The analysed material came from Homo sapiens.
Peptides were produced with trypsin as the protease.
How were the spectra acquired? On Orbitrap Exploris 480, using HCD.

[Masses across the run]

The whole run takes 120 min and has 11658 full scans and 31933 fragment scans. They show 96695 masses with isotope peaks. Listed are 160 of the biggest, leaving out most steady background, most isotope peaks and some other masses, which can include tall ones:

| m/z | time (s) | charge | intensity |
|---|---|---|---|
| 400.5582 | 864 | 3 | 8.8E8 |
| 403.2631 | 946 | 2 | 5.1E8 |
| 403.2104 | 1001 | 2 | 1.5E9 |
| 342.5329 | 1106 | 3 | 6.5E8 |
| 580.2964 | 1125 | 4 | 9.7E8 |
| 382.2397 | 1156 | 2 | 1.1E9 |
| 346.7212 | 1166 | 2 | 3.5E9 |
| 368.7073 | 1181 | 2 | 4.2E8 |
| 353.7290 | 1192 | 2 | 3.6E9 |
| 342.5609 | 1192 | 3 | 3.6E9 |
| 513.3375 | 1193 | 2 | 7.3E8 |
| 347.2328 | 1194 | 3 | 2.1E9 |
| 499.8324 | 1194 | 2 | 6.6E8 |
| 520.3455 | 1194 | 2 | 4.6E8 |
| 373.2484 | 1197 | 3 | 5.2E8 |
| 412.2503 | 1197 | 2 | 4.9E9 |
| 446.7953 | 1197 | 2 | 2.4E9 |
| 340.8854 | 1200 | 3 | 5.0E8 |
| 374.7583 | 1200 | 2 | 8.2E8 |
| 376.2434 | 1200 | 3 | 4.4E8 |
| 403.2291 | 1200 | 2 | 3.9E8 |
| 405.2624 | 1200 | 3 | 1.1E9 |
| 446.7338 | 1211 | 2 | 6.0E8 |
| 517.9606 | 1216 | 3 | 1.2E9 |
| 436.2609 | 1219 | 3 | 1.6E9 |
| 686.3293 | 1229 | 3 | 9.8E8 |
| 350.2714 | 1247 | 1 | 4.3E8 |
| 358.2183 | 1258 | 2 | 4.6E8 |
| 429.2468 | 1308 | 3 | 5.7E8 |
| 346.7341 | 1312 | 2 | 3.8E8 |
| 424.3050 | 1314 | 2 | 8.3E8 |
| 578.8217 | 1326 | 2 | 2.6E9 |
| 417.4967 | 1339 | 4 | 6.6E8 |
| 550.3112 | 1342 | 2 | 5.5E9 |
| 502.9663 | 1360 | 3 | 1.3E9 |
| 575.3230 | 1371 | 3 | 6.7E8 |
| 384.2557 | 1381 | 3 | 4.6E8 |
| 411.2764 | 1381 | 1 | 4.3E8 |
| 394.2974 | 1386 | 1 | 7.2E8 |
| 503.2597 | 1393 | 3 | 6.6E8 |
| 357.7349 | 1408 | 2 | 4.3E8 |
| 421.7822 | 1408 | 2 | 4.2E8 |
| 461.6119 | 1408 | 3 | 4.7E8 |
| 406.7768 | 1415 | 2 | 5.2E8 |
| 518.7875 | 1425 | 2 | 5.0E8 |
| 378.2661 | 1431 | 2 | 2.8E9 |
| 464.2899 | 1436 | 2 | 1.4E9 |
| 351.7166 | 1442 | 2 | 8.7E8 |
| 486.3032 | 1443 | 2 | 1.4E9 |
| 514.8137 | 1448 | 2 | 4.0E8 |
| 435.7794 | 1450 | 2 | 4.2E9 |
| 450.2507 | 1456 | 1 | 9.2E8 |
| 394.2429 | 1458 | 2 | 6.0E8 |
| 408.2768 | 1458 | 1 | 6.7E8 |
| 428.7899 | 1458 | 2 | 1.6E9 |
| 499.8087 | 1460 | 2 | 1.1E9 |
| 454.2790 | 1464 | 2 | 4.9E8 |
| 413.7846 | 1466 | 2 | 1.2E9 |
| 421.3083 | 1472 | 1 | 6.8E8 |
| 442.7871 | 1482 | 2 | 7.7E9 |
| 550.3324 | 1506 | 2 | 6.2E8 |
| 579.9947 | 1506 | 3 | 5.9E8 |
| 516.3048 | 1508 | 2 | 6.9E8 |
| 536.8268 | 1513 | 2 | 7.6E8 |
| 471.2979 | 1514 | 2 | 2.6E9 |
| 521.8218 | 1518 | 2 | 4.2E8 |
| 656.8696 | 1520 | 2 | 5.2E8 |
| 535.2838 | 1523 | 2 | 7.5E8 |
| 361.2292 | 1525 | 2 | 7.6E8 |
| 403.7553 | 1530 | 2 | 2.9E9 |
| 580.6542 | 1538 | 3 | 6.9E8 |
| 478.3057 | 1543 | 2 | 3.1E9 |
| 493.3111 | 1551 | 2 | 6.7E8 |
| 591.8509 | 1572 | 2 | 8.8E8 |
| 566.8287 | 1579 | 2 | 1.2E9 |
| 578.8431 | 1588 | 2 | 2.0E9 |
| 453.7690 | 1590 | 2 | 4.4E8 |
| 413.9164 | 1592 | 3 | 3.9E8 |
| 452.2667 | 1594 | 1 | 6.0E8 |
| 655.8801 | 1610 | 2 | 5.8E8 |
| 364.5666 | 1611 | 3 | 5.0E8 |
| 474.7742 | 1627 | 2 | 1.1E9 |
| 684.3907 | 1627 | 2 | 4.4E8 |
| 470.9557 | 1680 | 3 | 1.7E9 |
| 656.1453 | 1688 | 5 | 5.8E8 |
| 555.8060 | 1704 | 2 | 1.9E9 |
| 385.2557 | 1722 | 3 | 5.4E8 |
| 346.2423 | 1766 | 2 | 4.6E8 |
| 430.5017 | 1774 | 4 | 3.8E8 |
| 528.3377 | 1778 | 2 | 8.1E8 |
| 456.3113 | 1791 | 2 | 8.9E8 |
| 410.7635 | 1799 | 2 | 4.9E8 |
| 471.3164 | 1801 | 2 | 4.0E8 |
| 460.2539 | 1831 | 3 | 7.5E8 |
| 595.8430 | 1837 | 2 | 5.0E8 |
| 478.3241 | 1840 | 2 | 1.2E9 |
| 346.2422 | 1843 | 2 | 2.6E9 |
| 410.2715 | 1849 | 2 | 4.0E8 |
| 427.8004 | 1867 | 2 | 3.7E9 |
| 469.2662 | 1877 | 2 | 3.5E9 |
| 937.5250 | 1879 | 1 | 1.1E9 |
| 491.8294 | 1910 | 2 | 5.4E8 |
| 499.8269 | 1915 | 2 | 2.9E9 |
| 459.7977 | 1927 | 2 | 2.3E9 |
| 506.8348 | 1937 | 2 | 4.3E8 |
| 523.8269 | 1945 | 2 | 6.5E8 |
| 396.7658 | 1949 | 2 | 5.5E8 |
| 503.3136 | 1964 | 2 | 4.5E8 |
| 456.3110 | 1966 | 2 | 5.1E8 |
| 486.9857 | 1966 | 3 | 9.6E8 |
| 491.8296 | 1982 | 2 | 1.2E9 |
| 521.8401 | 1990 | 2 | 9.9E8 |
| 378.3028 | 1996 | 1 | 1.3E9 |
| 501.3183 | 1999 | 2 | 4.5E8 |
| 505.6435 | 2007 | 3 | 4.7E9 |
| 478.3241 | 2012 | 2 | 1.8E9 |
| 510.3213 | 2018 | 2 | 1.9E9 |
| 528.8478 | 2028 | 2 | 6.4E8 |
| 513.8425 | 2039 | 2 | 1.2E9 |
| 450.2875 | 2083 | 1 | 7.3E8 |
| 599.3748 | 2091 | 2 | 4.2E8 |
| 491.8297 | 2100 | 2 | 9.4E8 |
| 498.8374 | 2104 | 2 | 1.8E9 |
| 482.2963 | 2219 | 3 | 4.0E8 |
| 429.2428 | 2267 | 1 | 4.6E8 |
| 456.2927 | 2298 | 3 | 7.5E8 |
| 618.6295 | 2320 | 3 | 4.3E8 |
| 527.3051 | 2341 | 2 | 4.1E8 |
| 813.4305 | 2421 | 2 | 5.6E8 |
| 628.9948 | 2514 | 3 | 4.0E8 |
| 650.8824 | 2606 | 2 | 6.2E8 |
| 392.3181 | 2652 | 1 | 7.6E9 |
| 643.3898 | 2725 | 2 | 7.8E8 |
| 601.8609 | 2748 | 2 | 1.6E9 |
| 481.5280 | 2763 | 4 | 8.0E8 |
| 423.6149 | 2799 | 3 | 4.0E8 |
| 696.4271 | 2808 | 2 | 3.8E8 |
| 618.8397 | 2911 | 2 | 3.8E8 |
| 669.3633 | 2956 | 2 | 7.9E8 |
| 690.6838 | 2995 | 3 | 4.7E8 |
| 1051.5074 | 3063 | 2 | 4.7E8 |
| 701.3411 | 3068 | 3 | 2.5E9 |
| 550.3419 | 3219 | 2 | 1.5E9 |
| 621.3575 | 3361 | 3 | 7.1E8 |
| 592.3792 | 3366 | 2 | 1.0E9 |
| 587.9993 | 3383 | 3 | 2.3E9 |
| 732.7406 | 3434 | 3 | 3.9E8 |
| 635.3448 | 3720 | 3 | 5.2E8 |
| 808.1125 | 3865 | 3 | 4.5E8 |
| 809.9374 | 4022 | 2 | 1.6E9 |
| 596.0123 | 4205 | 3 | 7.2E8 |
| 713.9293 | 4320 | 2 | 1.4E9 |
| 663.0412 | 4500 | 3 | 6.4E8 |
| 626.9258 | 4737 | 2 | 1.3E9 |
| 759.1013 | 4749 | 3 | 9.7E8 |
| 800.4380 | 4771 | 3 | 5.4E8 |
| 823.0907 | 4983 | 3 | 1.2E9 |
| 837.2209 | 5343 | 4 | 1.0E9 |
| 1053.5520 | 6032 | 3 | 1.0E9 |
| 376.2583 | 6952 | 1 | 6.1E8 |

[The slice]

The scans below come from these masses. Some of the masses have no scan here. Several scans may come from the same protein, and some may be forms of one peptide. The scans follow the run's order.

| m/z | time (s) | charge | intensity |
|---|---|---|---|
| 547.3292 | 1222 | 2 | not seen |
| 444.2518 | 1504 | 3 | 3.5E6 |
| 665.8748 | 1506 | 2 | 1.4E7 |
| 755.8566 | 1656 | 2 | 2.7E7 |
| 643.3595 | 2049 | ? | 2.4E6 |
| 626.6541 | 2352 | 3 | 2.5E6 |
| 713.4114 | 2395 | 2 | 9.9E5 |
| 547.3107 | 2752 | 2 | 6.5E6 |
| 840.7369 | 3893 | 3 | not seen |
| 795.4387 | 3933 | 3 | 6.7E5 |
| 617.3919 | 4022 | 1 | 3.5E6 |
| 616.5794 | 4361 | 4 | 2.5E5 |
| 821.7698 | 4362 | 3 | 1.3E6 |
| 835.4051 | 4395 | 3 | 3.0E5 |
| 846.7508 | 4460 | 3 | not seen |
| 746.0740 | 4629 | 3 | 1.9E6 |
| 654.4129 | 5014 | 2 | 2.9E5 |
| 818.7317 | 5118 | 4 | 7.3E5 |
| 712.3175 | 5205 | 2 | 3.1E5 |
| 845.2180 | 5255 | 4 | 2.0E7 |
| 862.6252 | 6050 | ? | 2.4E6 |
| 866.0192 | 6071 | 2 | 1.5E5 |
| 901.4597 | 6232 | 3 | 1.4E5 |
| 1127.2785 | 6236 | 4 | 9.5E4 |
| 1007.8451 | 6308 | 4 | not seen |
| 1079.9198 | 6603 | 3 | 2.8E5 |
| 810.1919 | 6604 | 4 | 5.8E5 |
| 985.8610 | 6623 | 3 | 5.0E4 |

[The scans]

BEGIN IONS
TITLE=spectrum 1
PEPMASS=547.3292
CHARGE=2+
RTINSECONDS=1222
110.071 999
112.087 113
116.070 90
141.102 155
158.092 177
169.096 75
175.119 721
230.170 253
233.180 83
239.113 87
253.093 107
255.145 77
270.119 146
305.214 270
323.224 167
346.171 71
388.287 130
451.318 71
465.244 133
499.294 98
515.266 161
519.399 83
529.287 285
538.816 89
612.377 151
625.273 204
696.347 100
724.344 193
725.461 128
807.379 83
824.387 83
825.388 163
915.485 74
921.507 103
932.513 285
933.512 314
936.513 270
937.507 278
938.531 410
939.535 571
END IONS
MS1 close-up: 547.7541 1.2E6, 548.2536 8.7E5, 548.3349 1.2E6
Top hit: [TMTpro]-GHLIHGR
Estimated confidence: 0.95
Source protein: Acid ceramidase (ASAH1, Q13510)
Identified fragments:
H immonium 110.07
y1 175.12
tag ion 305.21
y1-NH3 158.09
b3 612.38
b4 725.46
R-NH3 immonium 112.09
b2 499.29
p-NH3^2+ 538.82

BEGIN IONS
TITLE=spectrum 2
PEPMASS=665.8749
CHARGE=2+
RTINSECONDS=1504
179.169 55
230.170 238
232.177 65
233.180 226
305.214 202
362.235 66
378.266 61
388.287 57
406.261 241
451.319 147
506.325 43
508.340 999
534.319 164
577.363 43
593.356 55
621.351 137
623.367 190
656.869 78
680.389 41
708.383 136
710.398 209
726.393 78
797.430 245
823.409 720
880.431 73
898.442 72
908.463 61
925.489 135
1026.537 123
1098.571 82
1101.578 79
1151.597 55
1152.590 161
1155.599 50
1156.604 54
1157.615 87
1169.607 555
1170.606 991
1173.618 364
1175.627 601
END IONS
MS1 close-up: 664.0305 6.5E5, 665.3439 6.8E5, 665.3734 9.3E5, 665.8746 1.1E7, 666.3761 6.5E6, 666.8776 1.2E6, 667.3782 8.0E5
Top hit: [TMTpro]-TQSSDGK[TMTpro]
Estimated confidence: 0.99
Source protein: Plasma kallikrein (KLKB1, P03952)
Identified fragments:
y2 508.34
b5 823.41
y5 797.43
b1 406.26
y4 710.40
tag ion 305.21
y3 623.37
b2 534.32
y1 451.32
b3 621.35
b4 708.38
y6 925.49
p-H2O^2+ 656.87
b6 880.43
a1 378.27
y6-NH3 908.46
a3 593.36
a2 506.33
a4 680.39

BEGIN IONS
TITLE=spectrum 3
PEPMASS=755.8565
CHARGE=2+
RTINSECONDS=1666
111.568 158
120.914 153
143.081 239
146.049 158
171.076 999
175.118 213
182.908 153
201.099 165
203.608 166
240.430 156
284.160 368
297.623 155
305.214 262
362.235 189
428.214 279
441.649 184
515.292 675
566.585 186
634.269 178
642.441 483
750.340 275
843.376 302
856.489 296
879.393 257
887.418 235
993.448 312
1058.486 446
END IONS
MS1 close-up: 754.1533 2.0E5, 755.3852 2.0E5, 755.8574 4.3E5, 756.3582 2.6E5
Top hit: unidentified

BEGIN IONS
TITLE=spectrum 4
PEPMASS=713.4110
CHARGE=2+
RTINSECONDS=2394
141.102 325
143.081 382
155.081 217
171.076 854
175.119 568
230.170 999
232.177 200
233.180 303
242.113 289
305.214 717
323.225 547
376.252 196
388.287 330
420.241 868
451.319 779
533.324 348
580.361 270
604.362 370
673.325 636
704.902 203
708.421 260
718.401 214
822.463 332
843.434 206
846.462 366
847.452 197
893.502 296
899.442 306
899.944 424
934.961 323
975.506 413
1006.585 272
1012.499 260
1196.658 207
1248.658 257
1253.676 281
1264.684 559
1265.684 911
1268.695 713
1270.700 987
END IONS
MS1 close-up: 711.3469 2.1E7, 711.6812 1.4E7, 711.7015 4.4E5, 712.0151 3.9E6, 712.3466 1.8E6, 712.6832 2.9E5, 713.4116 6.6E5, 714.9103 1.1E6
Top hit: [TMTpro]-DIANQEK[TMTpro]
Estimated confidence: 0.99
Source protein: Rho guanine nucleotide exchange factor 2 (ARHGEF2, Q92974)
Identified fragments:
b1 420.24
y1 451.32
tag ion 305.21
b6 975.51
b3 604.36
b5 846.46
b2 533.32
y4 822.46
y5 893.50
y6 1006.59
y2 580.36
y3 708.42
b4 718.40
p-NH3^2+ 704.90

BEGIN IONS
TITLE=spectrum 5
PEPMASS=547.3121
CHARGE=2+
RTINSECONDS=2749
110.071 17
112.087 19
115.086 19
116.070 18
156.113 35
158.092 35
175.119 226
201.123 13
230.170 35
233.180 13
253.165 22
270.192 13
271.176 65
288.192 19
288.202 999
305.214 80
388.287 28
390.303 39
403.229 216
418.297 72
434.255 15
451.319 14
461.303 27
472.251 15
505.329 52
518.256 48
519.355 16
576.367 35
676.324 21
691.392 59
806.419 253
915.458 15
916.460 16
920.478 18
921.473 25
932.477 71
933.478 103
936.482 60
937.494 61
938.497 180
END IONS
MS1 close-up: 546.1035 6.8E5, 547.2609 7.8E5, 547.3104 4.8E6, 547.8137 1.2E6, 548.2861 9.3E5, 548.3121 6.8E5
Top hit: [TMTpro]-LSADDIR
Estimated confidence: 0.65
Next best: [TMTpro]-LSADDLR (0.30)
Source protein: Macrophage metalloelastase (MMP12, P39900) (or a close relative)
Identified fragments (best match):
y2 288.20
b5 806.42
y1 175.12
y3 403.23
tag ion 305.21
b1 418.30
y2-NH3 271.18
b4 691.39
b2 505.33
y4 518.26
a1 390.30
y1-NH3 158.09
b3 576.37
y6 676.32
R-NH3 immonium 112.09
y2-H2O 270.19

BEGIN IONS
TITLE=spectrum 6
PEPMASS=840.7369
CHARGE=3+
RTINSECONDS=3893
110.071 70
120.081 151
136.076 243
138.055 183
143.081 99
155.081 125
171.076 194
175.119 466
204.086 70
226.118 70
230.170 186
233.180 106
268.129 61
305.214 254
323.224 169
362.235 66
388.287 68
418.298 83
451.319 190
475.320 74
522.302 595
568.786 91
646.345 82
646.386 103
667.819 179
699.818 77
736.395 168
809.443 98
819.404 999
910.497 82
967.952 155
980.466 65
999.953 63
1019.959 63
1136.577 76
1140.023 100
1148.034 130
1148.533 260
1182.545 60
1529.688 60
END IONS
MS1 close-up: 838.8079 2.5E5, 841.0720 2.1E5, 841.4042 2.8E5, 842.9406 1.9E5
Top hit: [TMTpro]-INNYTPDM[Oxidation]N[Deamidated]REDVDYAIR
Estimated confidence: 0.90
Source protein: Macrophage metalloelastase (MMP12, P39900)
Identified fragments:
p-CH4SO^3+ 819.40
y4 522.30
y1 175.12
tag ion 305.21
Y immonium 136.08
y11-CH4SO^2+ 667.82
y6 736.40
b3 646.39
b4 809.44
y9^2+ 568.79
b1 418.30
b5 910.50
y11^2+ 699.82
y9 1136.58
y8 980.47
b14^2+ 999.95

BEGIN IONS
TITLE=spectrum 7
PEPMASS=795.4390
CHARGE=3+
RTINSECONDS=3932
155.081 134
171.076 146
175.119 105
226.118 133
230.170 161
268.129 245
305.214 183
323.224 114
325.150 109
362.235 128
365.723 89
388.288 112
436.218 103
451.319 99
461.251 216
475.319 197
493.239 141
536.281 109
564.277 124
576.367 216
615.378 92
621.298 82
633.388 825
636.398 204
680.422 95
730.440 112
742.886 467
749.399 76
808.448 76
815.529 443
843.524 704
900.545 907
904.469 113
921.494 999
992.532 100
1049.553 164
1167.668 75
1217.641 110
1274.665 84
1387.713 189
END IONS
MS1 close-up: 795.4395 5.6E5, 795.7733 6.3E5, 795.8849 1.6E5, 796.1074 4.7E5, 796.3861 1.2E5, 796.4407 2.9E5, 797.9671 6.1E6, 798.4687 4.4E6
Top hit: [TMTpro]-GLTGPIGPPGPAGANGEK[TMTpro]GE
Estimated confidence: 0.90
Source protein: Collagen alpha-1(II) chain (COL2A1, P02458)
Identified fragments:
b7 900.55
b4 633.39
b6 843.52
y13^2+ 742.89
a6 815.53
b3 576.37
b2 475.32
y12 1387.71
tag ion 305.21
GP internal 155.08
GPA internal 226.12
b1 362.24
b5 730.44
b4-H2O 615.38
y4-NH3 749.40

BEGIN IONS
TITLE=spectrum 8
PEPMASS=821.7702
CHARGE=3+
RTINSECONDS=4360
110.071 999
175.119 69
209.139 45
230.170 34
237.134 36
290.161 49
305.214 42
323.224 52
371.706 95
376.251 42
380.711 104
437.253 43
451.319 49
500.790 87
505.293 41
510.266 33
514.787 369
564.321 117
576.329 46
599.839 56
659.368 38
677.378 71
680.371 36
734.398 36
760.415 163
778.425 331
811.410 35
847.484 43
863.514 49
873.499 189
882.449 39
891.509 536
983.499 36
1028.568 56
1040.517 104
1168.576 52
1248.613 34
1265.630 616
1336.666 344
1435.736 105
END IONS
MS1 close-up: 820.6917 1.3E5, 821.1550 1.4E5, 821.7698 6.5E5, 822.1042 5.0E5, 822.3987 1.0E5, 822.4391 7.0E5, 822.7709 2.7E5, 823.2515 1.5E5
Top hit: [TMTpro]-AEATTLHVAPQGTAMAVSTFR
Estimated confidence: 0.99
Source protein: Complement component C8 gamma chain (C8G, P07360)
Identified fragments:
H immonium 110.07
y12 1265.63
b6 891.51
b7^2+ 514.79
y13 1336.67
b5 778.43
b6-H2O 873.50
b5-H2O 760.42
b8^2+ 564.32
y14 1435.74
y10 1040.52
b4 677.38
y1 175.12
b9^2+ 599.84
b7 1028.57
y11 1168.58
a6 863.51
b3 576.33
HV-CO internal 209.14
tag ion 305.21
b1 376.25
b2 505.29
y8 882.45
b4-H2O 659.37
y6 680.37
HV internal 237.13
y9 983.50
y7 811.41
y12-NH3 1248.61
y4 510.27

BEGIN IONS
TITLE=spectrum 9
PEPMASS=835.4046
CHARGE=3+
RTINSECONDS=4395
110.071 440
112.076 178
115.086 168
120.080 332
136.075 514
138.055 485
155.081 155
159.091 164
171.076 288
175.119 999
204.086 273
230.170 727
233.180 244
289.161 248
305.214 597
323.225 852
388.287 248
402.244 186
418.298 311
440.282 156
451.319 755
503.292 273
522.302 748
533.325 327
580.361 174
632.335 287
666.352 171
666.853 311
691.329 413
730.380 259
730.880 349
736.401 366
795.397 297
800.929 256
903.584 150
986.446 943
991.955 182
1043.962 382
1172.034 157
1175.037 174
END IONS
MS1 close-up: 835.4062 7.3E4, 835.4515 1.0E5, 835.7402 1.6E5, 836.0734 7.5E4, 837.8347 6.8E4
Compared with scan 6, this peptide measures about 16.00 Da lighter. The peaks in common include scan 6's b1, y1, y4 and y6. Moved by the same mass, divided by the ion's charge: scan 6's b14^2+ to 991.96.
Top hit: [TMTpro]-IN[Deamidated]NYTPDMNREDVDYAIR
Estimated confidence: 0.85
Source protein: Macrophage metalloelastase (MMP12, P39900)
Identified fragments:
y1 175.12
y16^2+ 986.45
y4 522.30
tag ion 305.21
Y immonium 136.08
y11^2+ 691.33
y17^2+ 1043.96
y6 736.40
b2 533.33
b1 418.30
b14^2+ 991.96

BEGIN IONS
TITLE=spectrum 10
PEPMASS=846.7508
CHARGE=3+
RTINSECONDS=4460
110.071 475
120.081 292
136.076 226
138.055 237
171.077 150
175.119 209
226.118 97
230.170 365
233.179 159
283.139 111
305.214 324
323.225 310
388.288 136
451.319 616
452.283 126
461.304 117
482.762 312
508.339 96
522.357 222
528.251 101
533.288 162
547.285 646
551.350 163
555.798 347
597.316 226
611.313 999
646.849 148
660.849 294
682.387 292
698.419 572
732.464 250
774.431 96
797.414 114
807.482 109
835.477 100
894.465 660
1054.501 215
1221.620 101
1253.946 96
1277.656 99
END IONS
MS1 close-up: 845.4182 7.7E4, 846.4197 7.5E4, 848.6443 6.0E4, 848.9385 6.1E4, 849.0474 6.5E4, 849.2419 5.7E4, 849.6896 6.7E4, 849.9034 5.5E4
Top hit: [TMTpro]-FVFHQ[Deamidated]EQVYC[Carbamidomethyl]PDC[Carbamidomethyl]AK[TMTpro] isolated at M+1
Estimated confidence: 0.90
Source protein: Isoform 1 of Four and a half LIM domains protein 1 (FHL1, Q13642-1) (or a close relative)
Identified fragments:
b7^2+ 611.31
y5 894.47
b6^2+ 547.29
y1 451.32
b3 698.42
H immonium 110.07
tag ion 305.21
b5^2+ 482.76
b8^2+ 660.85
F immonium 120.08
y3 682.39
Y immonium 136.08
y2 522.36
y6 1054.50
b2 551.35
b1 452.28
y4 797.41
a4 807.48
b7 1221.62
b4 835.48

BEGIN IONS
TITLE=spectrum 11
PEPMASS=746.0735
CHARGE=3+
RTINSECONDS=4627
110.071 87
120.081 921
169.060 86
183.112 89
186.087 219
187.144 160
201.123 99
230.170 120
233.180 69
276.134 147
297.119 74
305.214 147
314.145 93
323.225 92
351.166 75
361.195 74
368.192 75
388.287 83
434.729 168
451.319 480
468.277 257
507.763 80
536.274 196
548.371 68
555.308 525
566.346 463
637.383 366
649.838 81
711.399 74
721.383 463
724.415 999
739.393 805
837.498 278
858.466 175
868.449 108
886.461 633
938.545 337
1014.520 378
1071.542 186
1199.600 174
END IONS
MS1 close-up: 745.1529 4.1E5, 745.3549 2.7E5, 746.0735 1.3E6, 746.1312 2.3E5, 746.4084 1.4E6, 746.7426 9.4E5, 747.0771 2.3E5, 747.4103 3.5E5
Top hit: [TMTpro]-YSPSFQGQVTISADK[TMTpro]
Estimated confidence: 0.99
Source protein: Immunoglobulin heavy variable 5-51 (IGHV5-51, A0A0C4DH38)
Identified fragments:
y4 724.42
F immonium 120.08
b4 739.39
b5 886.46
b2 555.31
y1 451.32
b4-H2O 721.38
y2 566.35
b6 1014.52
y3 637.38
y6 938.55
y5 837.50
b1 468.28
QG internal 186.09
b7 1071.54
a5 858.47
b8 1199.60
FQ internal 276.13
tag ion 305.21
b5-H2O 868.45
VT internal 201.12
QGQ internal 314.15
VT-H2O internal 183.11
a4 711.40

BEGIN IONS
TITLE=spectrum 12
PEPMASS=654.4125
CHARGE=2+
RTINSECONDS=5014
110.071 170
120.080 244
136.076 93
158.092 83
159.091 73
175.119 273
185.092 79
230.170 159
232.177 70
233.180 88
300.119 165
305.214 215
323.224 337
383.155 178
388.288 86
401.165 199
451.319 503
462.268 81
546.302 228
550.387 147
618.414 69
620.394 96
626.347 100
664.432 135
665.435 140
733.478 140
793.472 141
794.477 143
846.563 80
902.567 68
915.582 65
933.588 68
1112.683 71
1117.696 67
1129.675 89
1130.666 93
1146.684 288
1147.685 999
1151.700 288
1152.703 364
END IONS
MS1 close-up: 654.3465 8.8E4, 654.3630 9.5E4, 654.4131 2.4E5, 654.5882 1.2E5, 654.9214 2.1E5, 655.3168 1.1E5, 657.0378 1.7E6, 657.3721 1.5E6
Top hit: [TMTpro]-TLTLLSVTR
Estimated confidence: 0.90
Source protein: Cell adhesion molecule CEACAM1 (CEACAM1, P13688) (or a close relative)
Identified fragments:
y1 175.12
tag ion 305.21
b4 733.48
b3 620.39
y1-NH3 158.09
y4 462.27
b5 846.56
b6 933.59
y8 902.57
b6-H2O 915.58

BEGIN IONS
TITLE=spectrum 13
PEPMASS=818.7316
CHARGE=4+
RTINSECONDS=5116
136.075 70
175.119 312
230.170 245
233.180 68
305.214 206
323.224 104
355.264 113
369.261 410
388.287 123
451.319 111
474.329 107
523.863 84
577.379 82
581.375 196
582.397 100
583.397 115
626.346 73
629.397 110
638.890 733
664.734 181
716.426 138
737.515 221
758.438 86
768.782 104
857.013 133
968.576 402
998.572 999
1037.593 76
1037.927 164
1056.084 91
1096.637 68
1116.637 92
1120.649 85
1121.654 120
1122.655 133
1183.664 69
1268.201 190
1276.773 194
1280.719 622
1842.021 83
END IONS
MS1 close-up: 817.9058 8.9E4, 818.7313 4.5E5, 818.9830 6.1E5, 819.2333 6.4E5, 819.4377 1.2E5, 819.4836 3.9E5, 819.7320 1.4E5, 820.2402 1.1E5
Top hit: [TMTpro]-K[TMTpro]PLVDDPGEK[TMTpro]PSQPIEVLLER
Estimated confidence: 0.99
Source protein: Vinexin (SORBS3, O60504)
Identified fragments:
y15^2+ 998.57
b6^2+ 638.89
y11 1280.72
b1^2+ 369.26
y8 968.58
y1 175.12
b1 737.52
tag ion 305.21
b5^2+ 581.38
b6 1276.77
y20^2+ 1268.20
b10^3+ 664.73
PGEK[TMTpro] internal 716.43
y12^2+ 857.01
y5 629.40
b3^2+ 474.33
b13^3+ 768.78
y16^2+ 1056.08
y6 758.44
b4^2+ 523.86
y10 1183.66
y9 1096.64

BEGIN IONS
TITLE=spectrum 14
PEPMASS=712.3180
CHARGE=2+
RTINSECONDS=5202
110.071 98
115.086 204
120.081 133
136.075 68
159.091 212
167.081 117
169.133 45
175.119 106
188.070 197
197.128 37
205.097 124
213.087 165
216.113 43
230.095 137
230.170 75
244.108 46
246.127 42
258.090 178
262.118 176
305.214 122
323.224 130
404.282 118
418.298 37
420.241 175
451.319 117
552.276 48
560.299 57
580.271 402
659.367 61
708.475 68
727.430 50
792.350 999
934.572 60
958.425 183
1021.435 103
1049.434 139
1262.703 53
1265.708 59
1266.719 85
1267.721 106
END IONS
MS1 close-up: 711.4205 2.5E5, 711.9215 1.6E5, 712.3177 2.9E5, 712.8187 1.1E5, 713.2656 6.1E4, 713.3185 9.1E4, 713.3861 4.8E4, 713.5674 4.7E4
Top hit: [TMTpro]-DC[Carbamidomethyl]PDPC[Carbamidomethyl]IGW
Estimated confidence: 0.99
Source protein: Acid ceramidase (ASAH1, Q13510)
Identified fragments:
b4 792.35
b2 580.27
W immonium 159.09
C[Carbamidomethyl]P internal 258.09
y2 262.12
b1 420.24
PD internal 213.09
b6 1049.43
C[Carbamidomethyl]P-CO internal 230.10
y1 205.10
tag ion 305.21
a6 1021.44
a2 552.28
y2-H2O 244.11

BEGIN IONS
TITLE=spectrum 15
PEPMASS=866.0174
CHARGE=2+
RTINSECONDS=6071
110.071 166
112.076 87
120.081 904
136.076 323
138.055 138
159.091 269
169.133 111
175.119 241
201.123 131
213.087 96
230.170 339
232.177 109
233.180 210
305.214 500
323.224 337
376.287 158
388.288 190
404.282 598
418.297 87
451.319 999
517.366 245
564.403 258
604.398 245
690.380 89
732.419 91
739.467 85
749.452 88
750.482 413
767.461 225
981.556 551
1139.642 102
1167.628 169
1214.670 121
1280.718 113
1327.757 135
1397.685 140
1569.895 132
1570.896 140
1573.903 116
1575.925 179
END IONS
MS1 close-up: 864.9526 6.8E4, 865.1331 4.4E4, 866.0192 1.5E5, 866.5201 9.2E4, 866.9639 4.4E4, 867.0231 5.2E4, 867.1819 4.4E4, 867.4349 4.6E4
Top hit: [TMTpro]-VLSYVDWIK[TMTpro]
Estimated confidence: 0.99
Source protein: Complement C1r subcomponent-like protein (C1RL, Q9NZP8)
Identified fragments:
y1 451.32
b1 404.28
b6 981.56
tag ion 305.21
y3 750.48
Y immonium 136.08
W immonium 159.09
y2 564.40
b3 604.40
b2 517.37
b4 767.46
b7 1167.63
a1 376.29
y8 1327.76
LS internal 201.12
y7 1214.67
b8 1280.72
a7 1139.64
b4-H2O 749.45
a4 739.47

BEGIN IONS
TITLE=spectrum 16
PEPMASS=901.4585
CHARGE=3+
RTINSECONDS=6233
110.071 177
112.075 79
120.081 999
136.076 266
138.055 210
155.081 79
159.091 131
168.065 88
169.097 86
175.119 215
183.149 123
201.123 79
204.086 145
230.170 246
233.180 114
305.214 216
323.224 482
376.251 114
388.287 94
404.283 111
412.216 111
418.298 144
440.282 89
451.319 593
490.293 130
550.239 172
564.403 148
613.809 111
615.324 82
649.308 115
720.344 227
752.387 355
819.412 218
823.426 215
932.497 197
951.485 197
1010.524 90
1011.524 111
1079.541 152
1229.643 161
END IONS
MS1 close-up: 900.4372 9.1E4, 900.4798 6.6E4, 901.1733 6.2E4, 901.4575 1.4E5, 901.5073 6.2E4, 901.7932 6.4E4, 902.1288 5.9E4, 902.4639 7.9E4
Top hit: [TMTpro]-ANFDAQQFAGTW[Oxidation]LLVAVGSAC[Carbamidomethyl]R
Estimated confidence: 0.70
Source protein: Complement component C8 gamma chain (C8G, P07360), if the peptide is right
Identified fragments:
F immonium 120.08
b4 752.39
y7 720.34
y8 819.41
tag ion 305.21
y1 175.12
b5 823.43
b6 951.49
y9 932.50
y5 550.24
y11-H2O 1229.64
b7 1079.54
W immonium 159.09
b2 490.29
y6 649.31
b1 376.25
y11-H2O^2+ 615.32

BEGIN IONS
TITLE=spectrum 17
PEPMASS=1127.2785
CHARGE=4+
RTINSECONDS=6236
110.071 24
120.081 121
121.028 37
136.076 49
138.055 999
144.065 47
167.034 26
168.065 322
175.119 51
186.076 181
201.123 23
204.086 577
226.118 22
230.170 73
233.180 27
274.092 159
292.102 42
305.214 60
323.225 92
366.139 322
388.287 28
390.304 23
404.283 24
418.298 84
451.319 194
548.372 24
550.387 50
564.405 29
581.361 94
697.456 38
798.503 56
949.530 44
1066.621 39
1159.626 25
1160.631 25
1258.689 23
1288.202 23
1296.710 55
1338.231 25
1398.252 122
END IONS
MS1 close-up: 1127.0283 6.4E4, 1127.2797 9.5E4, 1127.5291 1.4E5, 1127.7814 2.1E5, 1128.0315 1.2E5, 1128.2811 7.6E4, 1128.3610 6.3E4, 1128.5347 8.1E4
Top hit: [TMTpro]-IYPGVDFGGEELN[Glycan:HexNAc4Hex5NeuAc1]VTFVK[TMTpro]
Estimated confidence: 0.90
Source protein: Plasma kallikrein (KLKB1, P03952)
Identified fragments:
HexNAc fragment 138.06
HexNAc 204.09
HexHexNAc 366.14
HexNAc-2H2O 168.07
y1 451.32
HexNAc-H2O 186.08
NeuAc-H2O 274.09
Y1^2+ 1398.25
F immonium 120.08
b2 581.36
b1 418.30
tag ion 305.21
y4 798.50
Y0^2+ 1296.71
y2 550.39
Y immonium 136.08
HexNAc fragment 144.07
b6 949.53
NeuAc 292.10
y3 697.46
VT internal 201.12
a1 390.30

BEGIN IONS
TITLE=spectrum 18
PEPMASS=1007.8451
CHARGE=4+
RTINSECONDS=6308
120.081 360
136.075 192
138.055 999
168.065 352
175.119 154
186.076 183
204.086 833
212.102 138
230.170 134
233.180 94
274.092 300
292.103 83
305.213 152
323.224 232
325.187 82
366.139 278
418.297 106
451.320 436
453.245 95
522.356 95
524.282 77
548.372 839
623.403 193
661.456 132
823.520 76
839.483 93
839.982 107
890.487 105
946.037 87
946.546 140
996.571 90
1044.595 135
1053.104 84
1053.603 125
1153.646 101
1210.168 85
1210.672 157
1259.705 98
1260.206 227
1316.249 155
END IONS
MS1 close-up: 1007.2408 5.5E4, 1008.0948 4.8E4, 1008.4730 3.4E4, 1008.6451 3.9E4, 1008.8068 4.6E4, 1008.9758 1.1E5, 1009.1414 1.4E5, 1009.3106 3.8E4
Top hit: [TMTpro]-NDEELNK[TMTpro]LLGGVTIAQ[Deamidated]GGVLPNIQAVLLPK[TMTpro] isolated at M+1
Estimated confidence: 0.85
Source protein: Histone H2AX (H2AX, P16104) (or a close relative)
Identified fragments:
y2 548.37
y1 451.32
b19^2+ isotope 1260.21
b18^2+ isotope 1210.67
b20^2+ 1316.25
tag ion 305.21
b12^2+ isotope 946.55
b14-NH3^2+ 1044.60
y3 661.46
b14^2+ isotope 1053.60
b9^2+ isotope 839.98
b19^2+ 1259.71
PNIQ internal 453.25
b9^2+ 839.48
b13^2+ 996.57
b12^2+ 946.04
b18^2+ 1210.17
b14^2+ 1053.10
LPN internal 325.19
PNIQA internal 524.28

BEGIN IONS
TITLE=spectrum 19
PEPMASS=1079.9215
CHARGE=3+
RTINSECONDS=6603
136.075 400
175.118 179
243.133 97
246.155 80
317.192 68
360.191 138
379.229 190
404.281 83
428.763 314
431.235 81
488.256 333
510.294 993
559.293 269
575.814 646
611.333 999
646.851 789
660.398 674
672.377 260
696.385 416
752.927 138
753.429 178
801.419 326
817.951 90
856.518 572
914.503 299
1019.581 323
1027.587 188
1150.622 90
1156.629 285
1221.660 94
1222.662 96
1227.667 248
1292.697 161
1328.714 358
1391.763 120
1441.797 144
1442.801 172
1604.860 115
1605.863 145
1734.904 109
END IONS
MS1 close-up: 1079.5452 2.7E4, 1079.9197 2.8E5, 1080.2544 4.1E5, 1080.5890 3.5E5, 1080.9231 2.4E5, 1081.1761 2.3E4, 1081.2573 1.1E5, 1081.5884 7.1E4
Top hit: [TMTpro]-VGAGAPVYMAAVLEYLTAEILELAGNAAR
Estimated confidence: 0.99
Source protein: Histone H2A type 2-A (H2AC18, Q6FI13) (or a close relative)
Identified fragments:
b5 660.40
b7 856.52
Y immonium 136.08
y13 1328.71
y5 488.26
y8 801.42
b8 1019.58
y9 914.50
y11 1156.63
y6 559.29
y7 672.38
y12 1227.67
y10 1027.59
y1 175.12
y14 isotope 1442.80
b11 1292.70
y15 isotope 1605.86
y14 1441.80
PVY internal 360.19
b12 1391.76
y15 1604.86
LE internal 243.13
b10 isotope 1222.66
b10 1221.66
b9 1150.62
b1 404.28
y4 431.24
y2 246.16
y3 317.19

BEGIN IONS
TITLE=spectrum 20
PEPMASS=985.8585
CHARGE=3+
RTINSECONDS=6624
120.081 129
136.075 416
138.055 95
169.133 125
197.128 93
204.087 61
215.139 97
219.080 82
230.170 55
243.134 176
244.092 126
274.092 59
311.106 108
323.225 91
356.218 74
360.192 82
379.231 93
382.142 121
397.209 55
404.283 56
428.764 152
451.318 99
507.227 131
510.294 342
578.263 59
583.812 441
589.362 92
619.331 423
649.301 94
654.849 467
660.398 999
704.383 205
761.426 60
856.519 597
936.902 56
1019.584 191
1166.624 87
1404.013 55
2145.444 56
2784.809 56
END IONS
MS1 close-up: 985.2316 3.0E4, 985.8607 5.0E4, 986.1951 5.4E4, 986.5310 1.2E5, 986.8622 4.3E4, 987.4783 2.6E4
Compared with scan 19, this peptide measures about 282.19 Da lighter. The peaks in common include that scan's b1, b5, b7 and b8.
Top hit: [TMTpro]-VGAGAPVYM[Oxidation]AAVLEYLTAEILELAGN
Estimated confidence: 0.60
Source protein: Histone H2A type 2-A (H2AC18, Q6FI13) (or a close relative), if the peptide is right
Identified fragments:
b5 660.40
b7 856.52
Y immonium 136.08
b8 1019.58
PVYM[Oxidation] internal 507.23
y3-NH3 244.09
YM[Oxidation]A internal 382.14
PVYM[Oxidation]AA internal 649.30
b4 589.36
b9 1166.62
PVY internal 360.19
EIL internal 356.22
PVYM[Oxidation]A internal 578.26
b1 404.28

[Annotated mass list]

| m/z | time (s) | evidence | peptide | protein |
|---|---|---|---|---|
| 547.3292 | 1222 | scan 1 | [TMTpro]-GHLIHGR | ASAH1 |
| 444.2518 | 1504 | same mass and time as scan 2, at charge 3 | [TMTpro]-TQSSDGK[TMTpro] | KLKB1 |
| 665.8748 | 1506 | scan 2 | [TMTpro]-TQSSDGK[TMTpro] | KLKB1 |
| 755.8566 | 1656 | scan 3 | unknown | - |
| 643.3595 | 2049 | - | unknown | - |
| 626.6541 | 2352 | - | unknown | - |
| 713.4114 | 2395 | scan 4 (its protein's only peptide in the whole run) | [TMTpro]-DIANQEK[TMTpro] | ARHGEF2 (rests on one peptide) |
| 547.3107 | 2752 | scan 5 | [TMTpro]-LSADDIR (I or L uncertain) | MMP12 (or a close relative) |
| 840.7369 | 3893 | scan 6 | [TMTpro]-INNYTPDM[Oxidation]N[Deamidated]REDVDYAIR | MMP12 |
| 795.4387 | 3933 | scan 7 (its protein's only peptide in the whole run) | [TMTpro]-GLTGPIGPPGPAGANGEK[TMTpro]GE | COL2A1 (rests on one peptide) |
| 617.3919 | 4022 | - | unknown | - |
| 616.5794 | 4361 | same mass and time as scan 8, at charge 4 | [TMTpro]-AEATTLHVAPQGTAMAVSTFR | C8G |
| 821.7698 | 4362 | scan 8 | [TMTpro]-AEATTLHVAPQGTAMAVSTFR | C8G |
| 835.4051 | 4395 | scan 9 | [TMTpro]-IN[Deamidated]NYTPDMNREDVDYAIR | MMP12 |
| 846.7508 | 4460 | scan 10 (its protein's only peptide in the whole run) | [TMTpro]-FVFHQ[Deamidated]EQVYC[Carbamidomethyl]PDC[Carbamidomethyl]AK[TMTpro] isolated at M+1 | FHL1 (or a close relative) (rests on one peptide) |
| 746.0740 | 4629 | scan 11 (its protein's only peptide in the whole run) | [TMTpro]-YSPSFQGQVTISADK[TMTpro] | IGHV5-51 (rests on one peptide) |
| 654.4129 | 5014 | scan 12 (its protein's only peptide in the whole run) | [TMTpro]-TLTLLSVTR | CEACAM1 (or a close relative) (rests on one peptide) |
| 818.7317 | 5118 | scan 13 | [TMTpro]-K[TMTpro]PLVDDPGEK[TMTpro]PSQPIEVLLER | SORBS3 |
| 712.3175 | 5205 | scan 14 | [TMTpro]-DC[Carbamidomethyl]PDPC[Carbamidomethyl]IGW | ASAH1 |
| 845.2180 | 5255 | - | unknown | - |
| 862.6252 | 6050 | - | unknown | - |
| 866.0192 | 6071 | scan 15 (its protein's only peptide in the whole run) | [TMTpro]-VLSYVDWIK[TMTpro] | C1RL (rests on one peptide) |
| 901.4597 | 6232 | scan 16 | [TMTpro]-ANFDAQQFAGTW[Oxidation]LLVAVGSAC[Carbamidomethyl]R (uncertain) | C8G, if the peptide is right |
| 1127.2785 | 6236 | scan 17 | [TMTpro]-IYPGVDFGGEELN[Glycan:HexNAc4Hex5NeuAc1]VTFVK[TMTpro] | KLKB1 |
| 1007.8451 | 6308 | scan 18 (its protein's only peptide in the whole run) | [TMTpro]-NDEELNK[TMTpro]LLGGVTIAQ[Deamidated]GGVLPNIQAVLLPK[TMTpro] isolated at M+1 | H2AX (or a close relative) (rests on one peptide) |
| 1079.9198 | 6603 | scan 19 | [TMTpro]-VGAGAPVYMAAVLEYLTAEILELAGNAAR | H2AC18 (or a close relative) |
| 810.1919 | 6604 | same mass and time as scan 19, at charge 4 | [TMTpro]-VGAGAPVYMAAVLEYLTAEILELAGNAAR | H2AC18 (or a close relative) |
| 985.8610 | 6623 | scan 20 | [TMTpro]-VGAGAPVYM[Oxidation]AAVLEYLTAEILELAGN (uncertain) | H2AC18 (or a close relative), if the peptide is right |

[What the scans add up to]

- Scans 1 and 14: 2 peptides of Acid ceramidase (ASAH1, Q13510). These scans cover residues 153-159 and 387-395 of its 395 residues.
- Scans 2 and 17: 2 peptides of Plasma kallikrein (KLKB1, P03952). These scans cover residues 296-313 and 625-631 of its 638 residues.
- Scans 5, 6 and 9: 2 peptides of Macrophage metalloelastase (MMP12, P39900). These scans cover residues 118-135 and 250-256 of its 470 residues. 1 of the peptides could also come from a close relative.